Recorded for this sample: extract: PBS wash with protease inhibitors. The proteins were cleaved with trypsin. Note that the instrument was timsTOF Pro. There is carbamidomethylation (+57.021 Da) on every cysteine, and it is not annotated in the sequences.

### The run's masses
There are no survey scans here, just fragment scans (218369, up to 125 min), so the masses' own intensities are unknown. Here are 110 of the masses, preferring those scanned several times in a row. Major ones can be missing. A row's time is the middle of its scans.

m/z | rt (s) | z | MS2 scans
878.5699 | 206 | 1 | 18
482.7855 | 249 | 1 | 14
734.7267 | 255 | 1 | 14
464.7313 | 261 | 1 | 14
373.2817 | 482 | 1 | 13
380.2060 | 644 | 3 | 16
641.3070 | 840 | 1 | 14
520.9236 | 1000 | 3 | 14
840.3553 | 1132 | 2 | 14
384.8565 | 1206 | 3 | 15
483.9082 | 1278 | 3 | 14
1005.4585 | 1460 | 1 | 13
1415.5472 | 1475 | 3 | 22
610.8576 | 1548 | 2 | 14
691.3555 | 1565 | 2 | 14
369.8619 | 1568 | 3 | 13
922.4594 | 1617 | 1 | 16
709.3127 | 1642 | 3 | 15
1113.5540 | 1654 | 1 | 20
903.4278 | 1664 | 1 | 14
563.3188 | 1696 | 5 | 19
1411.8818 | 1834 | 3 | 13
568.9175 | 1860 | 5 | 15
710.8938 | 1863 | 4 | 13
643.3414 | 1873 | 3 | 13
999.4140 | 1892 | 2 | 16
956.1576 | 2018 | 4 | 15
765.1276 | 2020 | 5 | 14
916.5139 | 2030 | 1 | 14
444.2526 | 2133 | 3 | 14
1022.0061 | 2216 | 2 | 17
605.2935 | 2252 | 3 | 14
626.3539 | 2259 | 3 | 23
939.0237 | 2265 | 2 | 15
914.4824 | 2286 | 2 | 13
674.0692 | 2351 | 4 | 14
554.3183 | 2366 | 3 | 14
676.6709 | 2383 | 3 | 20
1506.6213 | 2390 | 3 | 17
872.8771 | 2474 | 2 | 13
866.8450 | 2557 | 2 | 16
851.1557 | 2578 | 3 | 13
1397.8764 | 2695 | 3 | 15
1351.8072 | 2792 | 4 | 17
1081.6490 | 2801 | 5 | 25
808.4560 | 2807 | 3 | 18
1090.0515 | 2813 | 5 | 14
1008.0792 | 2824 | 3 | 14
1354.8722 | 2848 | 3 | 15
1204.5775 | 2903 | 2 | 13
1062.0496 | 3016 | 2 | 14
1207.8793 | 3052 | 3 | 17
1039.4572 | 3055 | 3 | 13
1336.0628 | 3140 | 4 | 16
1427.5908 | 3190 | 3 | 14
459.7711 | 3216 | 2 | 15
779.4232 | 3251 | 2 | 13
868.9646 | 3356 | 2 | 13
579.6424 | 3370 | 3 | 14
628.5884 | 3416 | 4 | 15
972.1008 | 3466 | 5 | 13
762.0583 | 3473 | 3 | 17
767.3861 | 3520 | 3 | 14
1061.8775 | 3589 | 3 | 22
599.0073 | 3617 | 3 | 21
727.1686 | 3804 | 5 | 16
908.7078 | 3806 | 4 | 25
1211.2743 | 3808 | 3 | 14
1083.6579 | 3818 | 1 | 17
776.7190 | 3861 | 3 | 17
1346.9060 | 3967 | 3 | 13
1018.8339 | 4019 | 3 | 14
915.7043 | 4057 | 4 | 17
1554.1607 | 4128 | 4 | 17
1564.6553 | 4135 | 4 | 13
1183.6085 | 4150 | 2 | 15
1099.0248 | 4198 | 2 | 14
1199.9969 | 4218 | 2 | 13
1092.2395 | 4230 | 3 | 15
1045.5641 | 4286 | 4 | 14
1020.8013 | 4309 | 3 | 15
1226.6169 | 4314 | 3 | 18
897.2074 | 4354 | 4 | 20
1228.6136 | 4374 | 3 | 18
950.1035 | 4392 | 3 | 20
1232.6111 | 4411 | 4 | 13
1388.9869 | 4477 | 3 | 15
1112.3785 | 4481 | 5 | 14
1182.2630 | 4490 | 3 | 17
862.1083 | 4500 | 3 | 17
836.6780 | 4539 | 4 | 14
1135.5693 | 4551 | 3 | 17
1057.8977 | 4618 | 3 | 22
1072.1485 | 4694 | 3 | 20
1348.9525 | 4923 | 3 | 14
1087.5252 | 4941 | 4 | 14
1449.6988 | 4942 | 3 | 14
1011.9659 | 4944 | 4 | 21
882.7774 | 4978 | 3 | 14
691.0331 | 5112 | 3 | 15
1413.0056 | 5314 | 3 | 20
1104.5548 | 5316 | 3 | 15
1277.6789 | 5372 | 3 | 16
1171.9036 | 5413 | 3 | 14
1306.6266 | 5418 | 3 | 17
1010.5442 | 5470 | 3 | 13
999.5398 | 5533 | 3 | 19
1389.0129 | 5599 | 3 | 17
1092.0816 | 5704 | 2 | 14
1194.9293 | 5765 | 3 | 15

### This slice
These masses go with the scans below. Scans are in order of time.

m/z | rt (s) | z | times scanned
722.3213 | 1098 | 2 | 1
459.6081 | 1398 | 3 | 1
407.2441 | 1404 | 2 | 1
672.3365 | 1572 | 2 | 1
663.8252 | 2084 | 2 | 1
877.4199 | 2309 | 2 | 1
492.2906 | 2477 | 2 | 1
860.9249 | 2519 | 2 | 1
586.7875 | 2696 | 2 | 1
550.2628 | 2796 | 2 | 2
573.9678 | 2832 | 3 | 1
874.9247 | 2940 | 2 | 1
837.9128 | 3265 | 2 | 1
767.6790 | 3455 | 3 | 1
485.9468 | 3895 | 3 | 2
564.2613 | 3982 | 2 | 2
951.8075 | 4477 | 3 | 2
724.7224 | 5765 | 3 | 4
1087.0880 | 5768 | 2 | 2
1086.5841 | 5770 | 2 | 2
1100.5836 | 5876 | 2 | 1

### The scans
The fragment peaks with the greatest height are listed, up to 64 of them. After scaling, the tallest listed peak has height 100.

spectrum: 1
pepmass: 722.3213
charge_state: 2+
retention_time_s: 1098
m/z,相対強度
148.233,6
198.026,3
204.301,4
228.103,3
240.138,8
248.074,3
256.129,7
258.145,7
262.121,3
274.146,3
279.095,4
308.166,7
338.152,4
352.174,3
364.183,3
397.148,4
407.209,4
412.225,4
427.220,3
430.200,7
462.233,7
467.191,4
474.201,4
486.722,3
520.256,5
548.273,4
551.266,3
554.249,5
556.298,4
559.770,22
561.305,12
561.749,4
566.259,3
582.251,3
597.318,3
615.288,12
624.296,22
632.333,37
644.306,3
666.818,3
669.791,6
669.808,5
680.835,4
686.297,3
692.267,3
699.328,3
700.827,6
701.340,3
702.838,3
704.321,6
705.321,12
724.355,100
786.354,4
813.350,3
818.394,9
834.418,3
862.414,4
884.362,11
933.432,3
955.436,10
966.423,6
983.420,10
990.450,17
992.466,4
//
Fragment annotation: no ion series assigned
Peptide candidates: not identified

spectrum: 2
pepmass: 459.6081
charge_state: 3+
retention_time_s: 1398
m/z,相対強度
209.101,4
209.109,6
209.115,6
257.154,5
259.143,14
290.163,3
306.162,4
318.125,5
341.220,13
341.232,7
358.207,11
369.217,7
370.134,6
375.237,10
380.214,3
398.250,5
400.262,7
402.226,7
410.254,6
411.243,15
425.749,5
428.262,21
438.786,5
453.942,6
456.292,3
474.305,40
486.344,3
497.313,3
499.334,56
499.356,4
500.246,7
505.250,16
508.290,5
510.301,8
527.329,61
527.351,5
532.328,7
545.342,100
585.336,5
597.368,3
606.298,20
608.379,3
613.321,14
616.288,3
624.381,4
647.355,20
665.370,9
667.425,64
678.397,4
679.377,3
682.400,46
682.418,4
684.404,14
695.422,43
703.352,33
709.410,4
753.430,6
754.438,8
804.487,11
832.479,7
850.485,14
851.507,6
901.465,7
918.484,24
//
Fragment annotation: no ion series assigned
Peptide candidates: no peptide assigned

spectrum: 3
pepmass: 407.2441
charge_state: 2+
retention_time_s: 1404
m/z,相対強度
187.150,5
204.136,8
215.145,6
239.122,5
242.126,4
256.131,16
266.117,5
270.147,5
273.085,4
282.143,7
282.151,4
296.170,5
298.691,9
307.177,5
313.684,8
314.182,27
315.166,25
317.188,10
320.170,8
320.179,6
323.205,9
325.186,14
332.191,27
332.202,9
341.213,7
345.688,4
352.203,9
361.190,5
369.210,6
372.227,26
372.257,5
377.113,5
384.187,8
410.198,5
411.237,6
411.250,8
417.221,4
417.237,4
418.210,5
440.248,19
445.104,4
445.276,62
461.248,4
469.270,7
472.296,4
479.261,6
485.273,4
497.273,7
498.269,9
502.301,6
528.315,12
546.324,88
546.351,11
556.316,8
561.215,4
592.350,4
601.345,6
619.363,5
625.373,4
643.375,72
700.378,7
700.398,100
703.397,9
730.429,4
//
Fragment annotation: 204.136 is y2, 332.191 is y3, 445.276 is y4, 546.324 is y5, 643.375 is y6, 700.398 is y7, 369.210 is b4, 314.182 is y3-H2O, 315.166 is y3-NH3, 528.315 is y5-H2O, 625.373 is y6-H2O, 592.350 is b6-H2O, 256.131 is internal GPT, 440.248 is internal PTLQ, 497.273 is internal PTLQG
Peptide candidates:
1) LGPTLQGK 95%

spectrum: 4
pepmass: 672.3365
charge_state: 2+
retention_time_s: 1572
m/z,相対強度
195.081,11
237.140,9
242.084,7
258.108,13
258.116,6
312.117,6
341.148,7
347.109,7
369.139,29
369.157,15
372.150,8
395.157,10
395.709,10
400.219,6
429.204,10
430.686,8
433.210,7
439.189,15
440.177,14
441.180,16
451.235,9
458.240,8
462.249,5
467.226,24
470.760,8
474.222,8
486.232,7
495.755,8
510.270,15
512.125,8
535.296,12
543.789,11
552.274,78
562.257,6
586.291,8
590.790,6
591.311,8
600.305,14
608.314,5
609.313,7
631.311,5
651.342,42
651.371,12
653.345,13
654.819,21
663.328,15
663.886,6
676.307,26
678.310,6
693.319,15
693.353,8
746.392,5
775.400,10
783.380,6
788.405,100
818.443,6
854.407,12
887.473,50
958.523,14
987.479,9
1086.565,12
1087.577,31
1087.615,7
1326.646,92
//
Fragment annotation: 451.235 is y3, 552.274 is y4, 651.342 is y5, 788.405 is y6, 887.473 is y7, 958.523 is y8, 1086.565 is y9, 543.789 is y9++, 608.314 is y10++, 258.108 is b2, 693.319 is b6, 470.760 is y8-H2O++, 369.139 is b3-NH3, 439.189 is b4-H2O, 440.177 is b4-NH3, 676.307 is b6-NH3, 663.328 is p-H2O++, 467.226 is internal HVTE
Peptide candidates:
1) QEQAVHVTEFR 99%

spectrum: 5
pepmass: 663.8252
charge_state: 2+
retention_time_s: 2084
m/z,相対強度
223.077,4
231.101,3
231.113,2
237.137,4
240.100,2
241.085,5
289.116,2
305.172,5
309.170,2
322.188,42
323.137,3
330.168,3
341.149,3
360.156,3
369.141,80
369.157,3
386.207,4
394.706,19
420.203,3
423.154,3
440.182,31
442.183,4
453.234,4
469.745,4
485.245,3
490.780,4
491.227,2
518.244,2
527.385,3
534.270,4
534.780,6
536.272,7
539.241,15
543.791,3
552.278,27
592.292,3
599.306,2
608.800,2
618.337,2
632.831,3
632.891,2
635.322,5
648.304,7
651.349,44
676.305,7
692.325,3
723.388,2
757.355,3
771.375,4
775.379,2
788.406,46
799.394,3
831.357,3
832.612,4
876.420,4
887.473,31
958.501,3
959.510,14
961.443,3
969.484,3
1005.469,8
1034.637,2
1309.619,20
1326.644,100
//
Compared with scan 4, this peptide measures about 17.02 Da lighter. Shared peaks include scan 4's y4, y5, y6, y7, y8 and y9++. Moved by the same mass: scan 4's b2 to 241.085, b6 to 676.305.
Fragment annotation: 322.188 is y2, 552.278 is y4, 651.349 is y5, 788.406 is y6, 394.706 is y6++, 887.473 is y7, 958.501 is y8, 543.791 is y9++, 241.085 is b2, 369.141 is b3, 440.182 is b4, 539.241 is b5, 676.305 is b6, 775.379 is b7, 876.420 is b8, 1005.469 is b9, 534.270 is y4-H2O, 771.375 is y6-NH3, 534.780 is y9-H2O++, 599.306 is y10-H2O++, 423.154 is b4-NH3, 757.355 is b7-H2O, 341.149 is a3, 1326.644 is p, 237.137 is internal VH, 330.168 is internal VTE
Peptide candidates:
1) [-17.0265]-QEQAVHVTEFR 99%

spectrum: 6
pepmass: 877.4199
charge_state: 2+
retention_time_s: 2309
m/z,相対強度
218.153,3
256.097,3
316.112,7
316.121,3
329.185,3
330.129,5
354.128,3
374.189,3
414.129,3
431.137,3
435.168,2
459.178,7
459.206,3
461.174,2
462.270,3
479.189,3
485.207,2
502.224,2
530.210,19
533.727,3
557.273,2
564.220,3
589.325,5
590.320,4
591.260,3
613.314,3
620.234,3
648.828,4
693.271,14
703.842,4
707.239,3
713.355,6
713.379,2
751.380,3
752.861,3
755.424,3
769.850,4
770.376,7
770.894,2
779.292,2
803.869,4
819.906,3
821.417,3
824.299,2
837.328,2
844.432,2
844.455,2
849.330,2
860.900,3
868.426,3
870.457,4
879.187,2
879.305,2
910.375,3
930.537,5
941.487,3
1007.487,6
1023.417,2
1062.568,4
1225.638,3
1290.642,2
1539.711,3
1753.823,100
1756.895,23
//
Fragment annotation: 218.153 is y2, 589.325 is y5, 930.537 is y8, 1539.711 is y13, 770.376 is y13++, 819.906 is y14++, 330.129 is b3, 459.178 is b4, 530.210 is b5, 693.271 is b6, 824.299 is b7, 533.727 is b9++, 329.185 is y3-H2O, 703.842 is y12-H2O++, 868.426 is p-H2O++, 1753.823 is p, 316.112 is internal DEA, 374.189 is internal MNK
Peptide candidates:
1) DVDEAYMNKVELEAK 99%

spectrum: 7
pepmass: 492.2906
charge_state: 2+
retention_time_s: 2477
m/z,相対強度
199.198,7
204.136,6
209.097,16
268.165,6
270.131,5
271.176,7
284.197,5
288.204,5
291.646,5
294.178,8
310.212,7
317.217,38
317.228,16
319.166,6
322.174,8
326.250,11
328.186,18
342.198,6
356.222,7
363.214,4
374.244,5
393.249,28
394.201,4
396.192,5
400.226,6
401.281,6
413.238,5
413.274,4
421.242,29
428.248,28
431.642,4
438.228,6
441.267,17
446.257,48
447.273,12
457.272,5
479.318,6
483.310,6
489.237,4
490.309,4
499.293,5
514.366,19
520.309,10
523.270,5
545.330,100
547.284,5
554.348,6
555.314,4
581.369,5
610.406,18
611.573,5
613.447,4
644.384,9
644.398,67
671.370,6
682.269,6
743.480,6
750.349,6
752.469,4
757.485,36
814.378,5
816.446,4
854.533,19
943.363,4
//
Fragment annotation: 204.136 is y2, 317.217 is y3, 446.257 is y4, 545.330 is y5, 644.398 is y6, 757.485 is y7, 854.533 is y8, 428.248 is y4-H2O, 322.174 is b3-H2O, 421.242 is b4-H2O, 520.309 is b5-H2O, 310.212 is internal PLV, 328.186 is internal VVE
Peptide candidates:
1) EPLVVELGK 99%

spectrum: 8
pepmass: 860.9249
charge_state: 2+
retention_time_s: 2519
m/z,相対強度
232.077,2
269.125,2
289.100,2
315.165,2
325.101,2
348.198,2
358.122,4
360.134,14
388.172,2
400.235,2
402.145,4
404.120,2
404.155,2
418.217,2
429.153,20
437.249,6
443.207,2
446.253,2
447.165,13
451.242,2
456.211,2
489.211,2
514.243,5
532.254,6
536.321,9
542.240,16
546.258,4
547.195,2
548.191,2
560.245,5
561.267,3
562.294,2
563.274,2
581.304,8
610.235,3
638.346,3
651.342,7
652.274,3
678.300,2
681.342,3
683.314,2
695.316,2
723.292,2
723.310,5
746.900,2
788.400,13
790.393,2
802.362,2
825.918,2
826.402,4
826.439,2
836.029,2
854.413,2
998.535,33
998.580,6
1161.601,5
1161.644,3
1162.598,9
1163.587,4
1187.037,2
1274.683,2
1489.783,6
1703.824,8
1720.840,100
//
Fragment annotation: 437.249 is y3, 536.321 is y4, 651.342 is y5, 788.400 is y6, 451.242 is y7++, 998.535 is y8, 1161.601 is y9, 581.304 is y9++, 1274.683 is y10, 1489.783 is y12, 232.077 is b2, 360.134 is b3, 447.165 is b4, 560.245 is b5, 723.310 is b6, 429.153 is b4-H2O, 542.240 is b5-H2O, 802.362 is b7-H2O, 532.254 is a5, 695.316 is a6, 1720.840 is p, 348.198 is internal PLH, 489.211 is internal CQSI, 562.294 is internal PLHDV
Peptide candidates:
1) ACQSIYPLHDVYVR 99%

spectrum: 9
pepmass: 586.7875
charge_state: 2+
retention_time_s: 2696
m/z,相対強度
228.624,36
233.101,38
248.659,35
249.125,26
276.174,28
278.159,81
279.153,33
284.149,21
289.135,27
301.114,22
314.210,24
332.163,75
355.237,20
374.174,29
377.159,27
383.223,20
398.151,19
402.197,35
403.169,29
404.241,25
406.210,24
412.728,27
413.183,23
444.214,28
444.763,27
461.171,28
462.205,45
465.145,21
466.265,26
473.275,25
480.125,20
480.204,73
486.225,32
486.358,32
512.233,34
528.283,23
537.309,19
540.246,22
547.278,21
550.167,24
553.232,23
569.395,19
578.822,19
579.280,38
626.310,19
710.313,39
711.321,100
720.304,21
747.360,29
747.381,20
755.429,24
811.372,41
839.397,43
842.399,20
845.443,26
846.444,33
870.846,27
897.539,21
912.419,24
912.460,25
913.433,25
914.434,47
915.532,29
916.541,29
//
Fragment annotation: 480.204 is y4, 579.280 is y5, 710.313 is y6, 811.372 is y7, 912.419 is y8, 462.205 is y4-H2O
Peptide candidates:
1) LFTTMVSDMK 90%

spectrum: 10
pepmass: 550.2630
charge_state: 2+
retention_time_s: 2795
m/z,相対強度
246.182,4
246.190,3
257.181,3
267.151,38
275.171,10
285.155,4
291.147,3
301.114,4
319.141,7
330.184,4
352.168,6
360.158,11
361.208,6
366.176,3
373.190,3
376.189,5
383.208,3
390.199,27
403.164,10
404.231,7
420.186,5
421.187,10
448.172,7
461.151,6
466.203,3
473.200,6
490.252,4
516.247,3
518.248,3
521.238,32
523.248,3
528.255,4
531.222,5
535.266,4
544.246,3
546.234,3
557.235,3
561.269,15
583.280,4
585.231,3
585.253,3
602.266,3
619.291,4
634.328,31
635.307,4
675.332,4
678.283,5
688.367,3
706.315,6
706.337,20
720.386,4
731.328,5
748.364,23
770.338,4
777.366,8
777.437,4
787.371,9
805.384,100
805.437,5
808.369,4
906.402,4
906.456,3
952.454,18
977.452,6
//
Fragment annotation: 275.171 is y3, 390.199 is y4, 521.238 is y5, 634.328 is y6, 748.364 is y7, 805.384 is y8, 952.454 is y9, 352.168 is b3, 466.203 is b4, 731.328 is y7-NH3, 366.176 is y7-NH3++, 787.371 is y8-H2O, 267.151 is a2, 285.155 is internal GNL, 319.141 is internal FGN, 360.158 is internal LMD
Peptide candidates:
1) FFGNLMDAGK 99%

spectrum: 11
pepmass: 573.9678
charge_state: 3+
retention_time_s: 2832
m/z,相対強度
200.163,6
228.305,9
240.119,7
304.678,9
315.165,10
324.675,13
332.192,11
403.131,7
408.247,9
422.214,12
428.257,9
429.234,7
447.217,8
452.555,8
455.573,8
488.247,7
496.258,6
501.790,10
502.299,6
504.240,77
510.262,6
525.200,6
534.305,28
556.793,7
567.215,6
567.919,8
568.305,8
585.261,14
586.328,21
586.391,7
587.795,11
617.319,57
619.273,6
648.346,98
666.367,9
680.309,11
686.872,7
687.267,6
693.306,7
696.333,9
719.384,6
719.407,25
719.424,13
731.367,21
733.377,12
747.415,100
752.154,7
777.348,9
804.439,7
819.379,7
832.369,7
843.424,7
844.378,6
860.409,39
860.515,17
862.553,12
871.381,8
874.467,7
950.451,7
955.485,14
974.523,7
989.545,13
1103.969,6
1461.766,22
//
Fragment annotation: 332.192 is y3, 447.217 is y4, 504.240 is y5, 617.319 is y6, 731.367 is y7, 860.409 is y8, 534.305 is b4, 648.346 is b5, 324.675 is b5++, 747.415 is b6, 989.545 is b8, 315.165 is y3-NH3, 955.485 is y9-H2O, 568.305 is p-NH3+++
Peptide candidates:
1) RYTLNVLENLGDGQK 99%

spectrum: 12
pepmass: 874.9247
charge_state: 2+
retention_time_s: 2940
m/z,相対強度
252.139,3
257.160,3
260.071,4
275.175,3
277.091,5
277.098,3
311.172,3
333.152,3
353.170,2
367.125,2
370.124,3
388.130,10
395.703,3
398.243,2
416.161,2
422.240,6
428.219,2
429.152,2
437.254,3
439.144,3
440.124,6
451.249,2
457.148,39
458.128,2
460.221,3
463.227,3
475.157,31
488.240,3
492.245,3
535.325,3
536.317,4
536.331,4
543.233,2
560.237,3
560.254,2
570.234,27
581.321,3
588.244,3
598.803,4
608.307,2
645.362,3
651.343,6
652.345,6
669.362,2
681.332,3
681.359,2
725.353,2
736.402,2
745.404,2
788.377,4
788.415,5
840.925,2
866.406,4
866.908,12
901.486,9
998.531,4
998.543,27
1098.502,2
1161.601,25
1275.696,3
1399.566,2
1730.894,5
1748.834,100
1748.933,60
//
Compared with scan 8, this peptide measures about 28.00 Da heavier. Shared peaks include scan 8's y3, y4, y5, y6, y7++, y8 and y9. Shifted by that mass: scan 8's b2 to 260.071, b3 to 388.130, b4 to 475.157, b5 to 588.244.
Fragment annotation: 437.254 is y3, 536.317 is y4, 651.343 is y5, 788.415 is y6, 901.486 is y7, 451.249 is y7++, 998.543 is y8, 1161.601 is y9, 681.359 is y11++, 745.404 is y12++, 260.071 is b2, 388.130 is b3, 475.157 is b4, 588.244 is b5, 1098.502 is b9, 257.160 is y2-NH3, 736.402 is y12-H2O++, 370.124 is b3-H2O, 457.148 is b4-H2O, 458.128 is b4-NH3, 570.234 is b5-H2O, 866.406 is p-NH3++, 1748.834 is p, 463.227 is internal PLHD, 492.245 is internal QSIY
Peptide candidates:
1) [+27.9949]-ACQSIYPLHDVYVR 90%

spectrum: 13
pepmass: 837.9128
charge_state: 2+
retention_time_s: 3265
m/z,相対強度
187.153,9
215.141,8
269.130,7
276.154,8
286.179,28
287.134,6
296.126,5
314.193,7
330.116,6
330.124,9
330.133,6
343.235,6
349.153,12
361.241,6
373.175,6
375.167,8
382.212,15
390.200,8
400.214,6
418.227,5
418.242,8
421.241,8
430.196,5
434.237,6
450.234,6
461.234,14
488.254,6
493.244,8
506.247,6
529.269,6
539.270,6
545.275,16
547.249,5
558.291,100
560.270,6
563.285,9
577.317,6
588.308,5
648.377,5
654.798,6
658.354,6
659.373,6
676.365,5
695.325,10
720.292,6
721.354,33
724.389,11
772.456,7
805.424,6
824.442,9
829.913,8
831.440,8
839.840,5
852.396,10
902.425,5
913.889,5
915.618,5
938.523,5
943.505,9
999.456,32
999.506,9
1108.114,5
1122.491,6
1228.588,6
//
Fragment annotation: 276.154 is y2, 390.200 is y3, 461.234 is y4, 558.291 is y5, 721.354 is y6, 852.396 is y7, 999.456 is y8, 695.325 is y12++, 215.141 is b2, 286.179 is b3, 563.285 is b6, 676.365 is b7, 373.175 is y3-NH3, 488.254 is b5-H2O, 545.275 is b6-H2O, 658.354 is b7-H2O, 805.424 is b8-H2O, 648.377 is a7, 349.153 is internal AYGG
Peptide candidates:
1) TLAYGGIFMYPANEK 50%
2) TIAYGGIFMYPANEK 50%
I/L variants: identical fragment masses.

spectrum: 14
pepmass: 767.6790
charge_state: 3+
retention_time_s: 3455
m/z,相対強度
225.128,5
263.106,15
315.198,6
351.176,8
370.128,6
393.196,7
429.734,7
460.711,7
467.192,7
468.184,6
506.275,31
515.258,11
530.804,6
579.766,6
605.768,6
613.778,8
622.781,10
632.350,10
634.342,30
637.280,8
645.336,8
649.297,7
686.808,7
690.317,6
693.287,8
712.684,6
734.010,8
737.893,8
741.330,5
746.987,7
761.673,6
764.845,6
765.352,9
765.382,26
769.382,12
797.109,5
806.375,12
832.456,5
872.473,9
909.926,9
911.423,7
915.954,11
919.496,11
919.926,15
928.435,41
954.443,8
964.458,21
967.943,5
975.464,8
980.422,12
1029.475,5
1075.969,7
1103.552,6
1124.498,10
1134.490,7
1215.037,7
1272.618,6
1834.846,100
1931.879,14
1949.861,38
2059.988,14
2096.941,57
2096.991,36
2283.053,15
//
Fragment annotation: 393.196 is y3, 506.275 is y4, 634.342 is y5, 765.382 is y6, 928.435 is y7, 1029.475 is y8, 1834.846 is y15, 1949.861 is y16, 975.464 is y16++, 2096.941 is y17, 467.192 is b4, 911.423 is y7-NH3, 1931.879 is y16-H2O, 761.673 is p-H2O+++
Peptide candidates:
1) GFFDPNTHENLTYMQLMSR 99%

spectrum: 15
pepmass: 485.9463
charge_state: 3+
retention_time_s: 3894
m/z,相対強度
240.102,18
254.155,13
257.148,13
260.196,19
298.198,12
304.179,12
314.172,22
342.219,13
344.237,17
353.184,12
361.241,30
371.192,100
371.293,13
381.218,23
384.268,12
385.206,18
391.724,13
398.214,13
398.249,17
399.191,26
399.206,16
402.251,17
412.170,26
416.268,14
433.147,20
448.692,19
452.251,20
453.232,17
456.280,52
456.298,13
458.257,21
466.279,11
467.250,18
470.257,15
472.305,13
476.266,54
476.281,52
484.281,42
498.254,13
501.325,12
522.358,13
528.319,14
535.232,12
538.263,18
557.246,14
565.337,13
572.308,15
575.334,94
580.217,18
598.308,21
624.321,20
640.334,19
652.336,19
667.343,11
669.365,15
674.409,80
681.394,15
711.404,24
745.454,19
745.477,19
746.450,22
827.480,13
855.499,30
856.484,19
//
Fragment annotation: 260.196 is y2, 361.241 is y3, 476.266 is y4, 575.334 is y5, 674.409 is y6, 745.454 is y7, 371.192 is b3, 484.281 is b4, 711.404 is b6, 458.257 is y4-H2O, 855.499 is y8-H2O, 856.484 is y8-NH3, 353.184 is b3-H2O, 467.250 is b4-NH3, 565.337 is b5-H2O, 456.280 is a4, 314.172 is internal VVD, 385.206 is internal AVVD, 470.257 is internal QELV
Peptide candidates:
1) IQELVQAVVDTLK 99%

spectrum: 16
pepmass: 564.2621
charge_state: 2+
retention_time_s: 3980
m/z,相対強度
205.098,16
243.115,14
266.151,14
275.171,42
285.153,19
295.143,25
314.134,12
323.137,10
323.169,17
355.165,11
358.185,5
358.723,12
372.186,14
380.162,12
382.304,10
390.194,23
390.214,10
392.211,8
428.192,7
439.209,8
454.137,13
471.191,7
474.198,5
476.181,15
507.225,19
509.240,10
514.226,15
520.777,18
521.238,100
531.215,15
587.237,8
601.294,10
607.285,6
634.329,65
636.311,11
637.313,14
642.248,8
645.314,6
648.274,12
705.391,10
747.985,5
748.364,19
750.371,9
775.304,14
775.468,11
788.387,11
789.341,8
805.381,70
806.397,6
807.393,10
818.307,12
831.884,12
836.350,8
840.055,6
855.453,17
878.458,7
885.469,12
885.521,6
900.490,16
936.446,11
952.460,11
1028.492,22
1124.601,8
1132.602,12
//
Relative to scan 10, the neutral mass is about 28.00 Da heavier. Recurring here: scan 10's y3, y4, y5, y6, y7, y8 and y9. Shifted by that mass: that scan's b3 to 380.162.
Fragment annotation: 275.171 is y3, 390.194 is y4, 521.238 is y5, 634.329 is y6, 748.364 is y7, 805.381 is y8, 952.460 is y9, 323.137 is b2, 380.162 is b3, 607.285 is b5, 372.186 is y4-H2O, 295.143 is a2, 205.098 is internal FG, 285.153 is internal GNL, 474.198 is internal NLMD
Peptide candidates:
1) [+27.9949]-FFGNLMDAGK 90%

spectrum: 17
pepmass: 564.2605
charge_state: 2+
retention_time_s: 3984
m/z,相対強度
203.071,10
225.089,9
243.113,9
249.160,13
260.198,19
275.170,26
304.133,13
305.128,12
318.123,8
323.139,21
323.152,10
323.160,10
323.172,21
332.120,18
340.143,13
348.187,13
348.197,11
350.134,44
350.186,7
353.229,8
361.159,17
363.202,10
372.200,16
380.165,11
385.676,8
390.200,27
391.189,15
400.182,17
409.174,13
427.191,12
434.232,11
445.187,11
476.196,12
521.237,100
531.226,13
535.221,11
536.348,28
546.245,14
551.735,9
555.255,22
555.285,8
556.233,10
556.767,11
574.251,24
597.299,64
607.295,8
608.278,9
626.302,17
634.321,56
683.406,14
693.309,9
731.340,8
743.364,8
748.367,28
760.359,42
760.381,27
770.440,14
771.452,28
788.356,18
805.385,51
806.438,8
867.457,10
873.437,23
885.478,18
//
Same precursor as scan 16 and at about the same time. The peaks in common include that scan's b3, b5, y3, y4, y5, y6, y7 and y8.
Fragment annotation: 275.170 is y3, 390.200 is y4, 521.237 is y5, 634.321 is y6, 748.367 is y7, 805.385 is y8, 323.139 is b2, 380.165 is b3, 607.295 is b5, 731.340 is y7-NH3, 788.356 is y8-NH3, 305.128 is b2-H2O, 476.196 is b4-H2O, 555.255 is p-H2O++
Peptide candidates:
1) [+27.9949]-FFGNLMDAGK 75%

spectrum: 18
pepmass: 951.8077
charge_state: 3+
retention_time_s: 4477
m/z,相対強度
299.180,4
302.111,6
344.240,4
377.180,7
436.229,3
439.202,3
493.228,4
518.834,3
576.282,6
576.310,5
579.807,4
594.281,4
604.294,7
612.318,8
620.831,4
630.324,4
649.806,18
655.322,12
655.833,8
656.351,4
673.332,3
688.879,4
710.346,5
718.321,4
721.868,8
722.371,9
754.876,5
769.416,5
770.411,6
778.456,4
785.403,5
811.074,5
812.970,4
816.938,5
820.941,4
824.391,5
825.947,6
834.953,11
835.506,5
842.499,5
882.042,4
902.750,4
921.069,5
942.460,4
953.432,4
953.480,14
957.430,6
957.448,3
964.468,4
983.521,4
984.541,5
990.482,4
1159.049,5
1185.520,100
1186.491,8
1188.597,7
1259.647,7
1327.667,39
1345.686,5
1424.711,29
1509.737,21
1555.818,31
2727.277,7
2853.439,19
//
Fragment annotation: 957.430 is y7, 1185.520 is y9, 649.806 is y10++, 754.876 is y12++, 983.521 is b8, 1345.686 is b12, 721.868 is b13++, 1555.818 is b14, 834.953 is b15++, 824.391 is y6-H2O, 1327.667 is b12-H2O, 1424.711 is b13-H2O, 825.947 is b15-H2O++, 722.371 is b13++ iso1
Peptide candidates:
1) IVFHPEFLSSTSPLLPMDYEEFVR 85%

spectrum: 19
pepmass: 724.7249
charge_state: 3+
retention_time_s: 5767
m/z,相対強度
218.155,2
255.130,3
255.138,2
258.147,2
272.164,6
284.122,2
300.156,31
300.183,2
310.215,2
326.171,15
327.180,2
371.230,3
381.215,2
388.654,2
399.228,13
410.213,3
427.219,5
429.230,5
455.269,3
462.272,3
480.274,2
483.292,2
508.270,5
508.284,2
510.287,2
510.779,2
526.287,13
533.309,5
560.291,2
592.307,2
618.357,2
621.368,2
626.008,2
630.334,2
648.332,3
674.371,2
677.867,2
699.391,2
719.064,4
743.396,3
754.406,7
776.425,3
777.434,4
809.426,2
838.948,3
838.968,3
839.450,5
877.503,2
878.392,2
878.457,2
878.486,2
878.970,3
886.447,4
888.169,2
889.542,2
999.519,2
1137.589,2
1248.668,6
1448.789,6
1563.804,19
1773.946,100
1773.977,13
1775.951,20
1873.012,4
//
Fragment annotation: 462.272 is y4, 533.309 is y5, 648.332 is y6, 776.425 is y7, 510.779 is y9++, 1248.668 is y11, 674.371 is y12++, 1448.789 is y13, 1563.804 is y14, 838.948 is y15++, 1773.946 is y16, 1873.012 is y17, 300.156 is b3, 399.228 is b4, 630.334 is y6-H2O, 878.970 is y16-NH3++, 381.215 is b4-H2O, 754.406 is b14-NH3++, 272.164 is a3, 371.230 is a4, 326.171 is internal PLD, 427.219 is internal PLDT, 429.230 is internal LDTV, 526.287 is internal PLDTV, 839.450 is y15++ iso1
Peptide candidates:
1) GELVPLDTVLDMIKDAMIAK 99%

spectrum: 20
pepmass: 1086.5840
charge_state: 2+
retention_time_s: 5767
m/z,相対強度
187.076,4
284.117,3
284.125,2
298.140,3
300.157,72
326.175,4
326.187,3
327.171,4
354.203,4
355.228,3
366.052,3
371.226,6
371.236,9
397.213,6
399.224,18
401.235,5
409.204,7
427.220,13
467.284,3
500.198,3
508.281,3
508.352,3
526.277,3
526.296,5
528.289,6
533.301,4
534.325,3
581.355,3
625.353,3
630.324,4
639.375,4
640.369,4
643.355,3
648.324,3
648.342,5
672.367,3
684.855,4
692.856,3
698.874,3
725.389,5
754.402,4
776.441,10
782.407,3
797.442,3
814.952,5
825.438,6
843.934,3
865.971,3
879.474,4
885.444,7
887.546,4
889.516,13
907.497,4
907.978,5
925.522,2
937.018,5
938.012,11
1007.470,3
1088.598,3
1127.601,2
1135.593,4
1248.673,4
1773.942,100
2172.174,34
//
Same neutral mass as scan 19, in a different charge state and at about the same time. Shared peaks include that scan's b3, b4, y5, y6, y7, y11 and y16.
Fragment annotation: 533.301 is y5, 648.342 is y6, 776.441 is y7, 889.516 is y8, 1135.593 is y10, 1248.673 is y11, 782.407 is y14++, 1773.942 is y16, 937.018 is y17++, 300.157 is b3, 399.224 is b4, 825.438 is b8, 630.324 is y6-H2O, 754.402 is b14-NH3++, 797.442 is a8, 2172.174 is p, 326.175 is internal PLD, 427.220 is internal PLDT, 639.375 is internal PLDTVL
Peptide candidates:
1) GELVPLDTVLDMIKDAMIAK 99%

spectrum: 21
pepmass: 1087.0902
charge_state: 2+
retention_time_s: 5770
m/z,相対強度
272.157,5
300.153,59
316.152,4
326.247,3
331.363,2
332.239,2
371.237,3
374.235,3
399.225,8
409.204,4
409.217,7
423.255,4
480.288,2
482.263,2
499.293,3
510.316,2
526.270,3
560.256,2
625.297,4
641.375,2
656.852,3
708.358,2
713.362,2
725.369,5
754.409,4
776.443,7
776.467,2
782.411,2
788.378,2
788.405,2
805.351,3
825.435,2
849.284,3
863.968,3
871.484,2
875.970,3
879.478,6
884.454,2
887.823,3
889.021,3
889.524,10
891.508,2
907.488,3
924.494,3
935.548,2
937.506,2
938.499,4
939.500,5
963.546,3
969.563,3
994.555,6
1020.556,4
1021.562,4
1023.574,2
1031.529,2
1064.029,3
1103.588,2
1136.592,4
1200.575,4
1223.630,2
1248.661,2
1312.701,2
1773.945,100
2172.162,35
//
Fragment annotation: 776.443 is y7, 889.524 is y8, 1020.556 is y9, 1248.661 is y11, 782.411 is y14++, 1773.945 is y16, 300.153 is b3, 399.225 is b4, 825.435 is b8, 924.494 is b9, 754.409 is b14-NH3++, 272.157 is a3, 2172.162 is p, 316.152 is internal DTV, 1021.562 is y9 iso1
Peptide candidates:
1) GELVPLDTVLDMIKDAMIAK selected as M+1 85%

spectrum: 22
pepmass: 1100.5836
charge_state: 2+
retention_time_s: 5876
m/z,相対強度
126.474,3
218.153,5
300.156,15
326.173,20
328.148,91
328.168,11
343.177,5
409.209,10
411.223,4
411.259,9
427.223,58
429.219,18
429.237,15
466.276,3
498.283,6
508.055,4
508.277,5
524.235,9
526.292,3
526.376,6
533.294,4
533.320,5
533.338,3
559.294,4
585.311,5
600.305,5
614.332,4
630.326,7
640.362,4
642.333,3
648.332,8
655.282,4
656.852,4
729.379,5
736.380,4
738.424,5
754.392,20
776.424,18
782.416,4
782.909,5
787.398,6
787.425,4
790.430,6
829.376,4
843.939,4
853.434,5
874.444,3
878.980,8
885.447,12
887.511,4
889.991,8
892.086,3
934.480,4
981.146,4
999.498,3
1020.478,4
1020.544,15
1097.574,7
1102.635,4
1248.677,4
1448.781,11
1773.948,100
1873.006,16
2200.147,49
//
Relative to scan 20, the neutral mass is about 28.00 Da heavier. The peaks in common include scan 20's y6, y7, y11, y14++ and y16. Moved by the same mass: scan 20's b3 to 328.148, b4 to 427.223, b8 to 853.434.
Fragment annotation: 218.153 is y2, 533.320 is y5, 648.332 is y6, 776.424 is y7, 1020.544 is y9, 1248.677 is y11, 1448.781 is y13, 782.416 is y14++, 1773.948 is y16, 1873.006 is y17, 328.148 is b3, 427.223 is b4, 853.434 is b8, 630.326 is y6-H2O, 559.294 is y10-H2O++, 878.980 is y16-NH3++, 409.209 is b4-H2O, 934.480 is b9-H2O, 300.156 is a3, 2200.147 is p, 326.173 is internal PLD, 429.237 is internal LDTV
Peptide candidates:
1) [+27.9949]-GELVPLDTVLDMIKDAMIAK 90%

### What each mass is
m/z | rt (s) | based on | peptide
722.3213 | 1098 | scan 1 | unlabelled
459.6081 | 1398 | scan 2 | unlabelled
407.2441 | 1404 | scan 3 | LGPTLQGK
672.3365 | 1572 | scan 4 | QEQAVHVTEFR
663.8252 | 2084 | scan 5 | [-17.0265]-QEQAVHVTEFR
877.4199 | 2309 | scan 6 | DVDEAYMNKVELEAK
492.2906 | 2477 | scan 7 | EPLVVELGK
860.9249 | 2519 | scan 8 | ACQSIYPLHDVYVR
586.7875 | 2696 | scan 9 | LFTTMVSDMK
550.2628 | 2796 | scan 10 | FFGNLMDAGK
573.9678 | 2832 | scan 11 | RYTLNVLENLGDGQK
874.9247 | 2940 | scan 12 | [+27.9949]-ACQSIYPLHDVYVR
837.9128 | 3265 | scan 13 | TLAYGGIFMYPANEK (I or L uncertain)
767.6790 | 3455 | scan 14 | GFFDPNTHENLTYMQLMSR
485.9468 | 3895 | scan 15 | IQELVQAVVDTLK
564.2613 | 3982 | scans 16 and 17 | [+27.9949]-FFGNLMDAGK
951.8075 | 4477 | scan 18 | IVFHPEFLSSTSPLLPMDYEEFVR
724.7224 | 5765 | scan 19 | GELVPLDTVLDMIKDAMIAK
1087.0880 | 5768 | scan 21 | GELVPLDTVLDMIKDAMIAK selected as M+1
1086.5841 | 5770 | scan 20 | GELVPLDTVLDMIKDAMIAK
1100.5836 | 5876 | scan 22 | [+27.9949]-GELVPLDTVLDMIKDAMIAK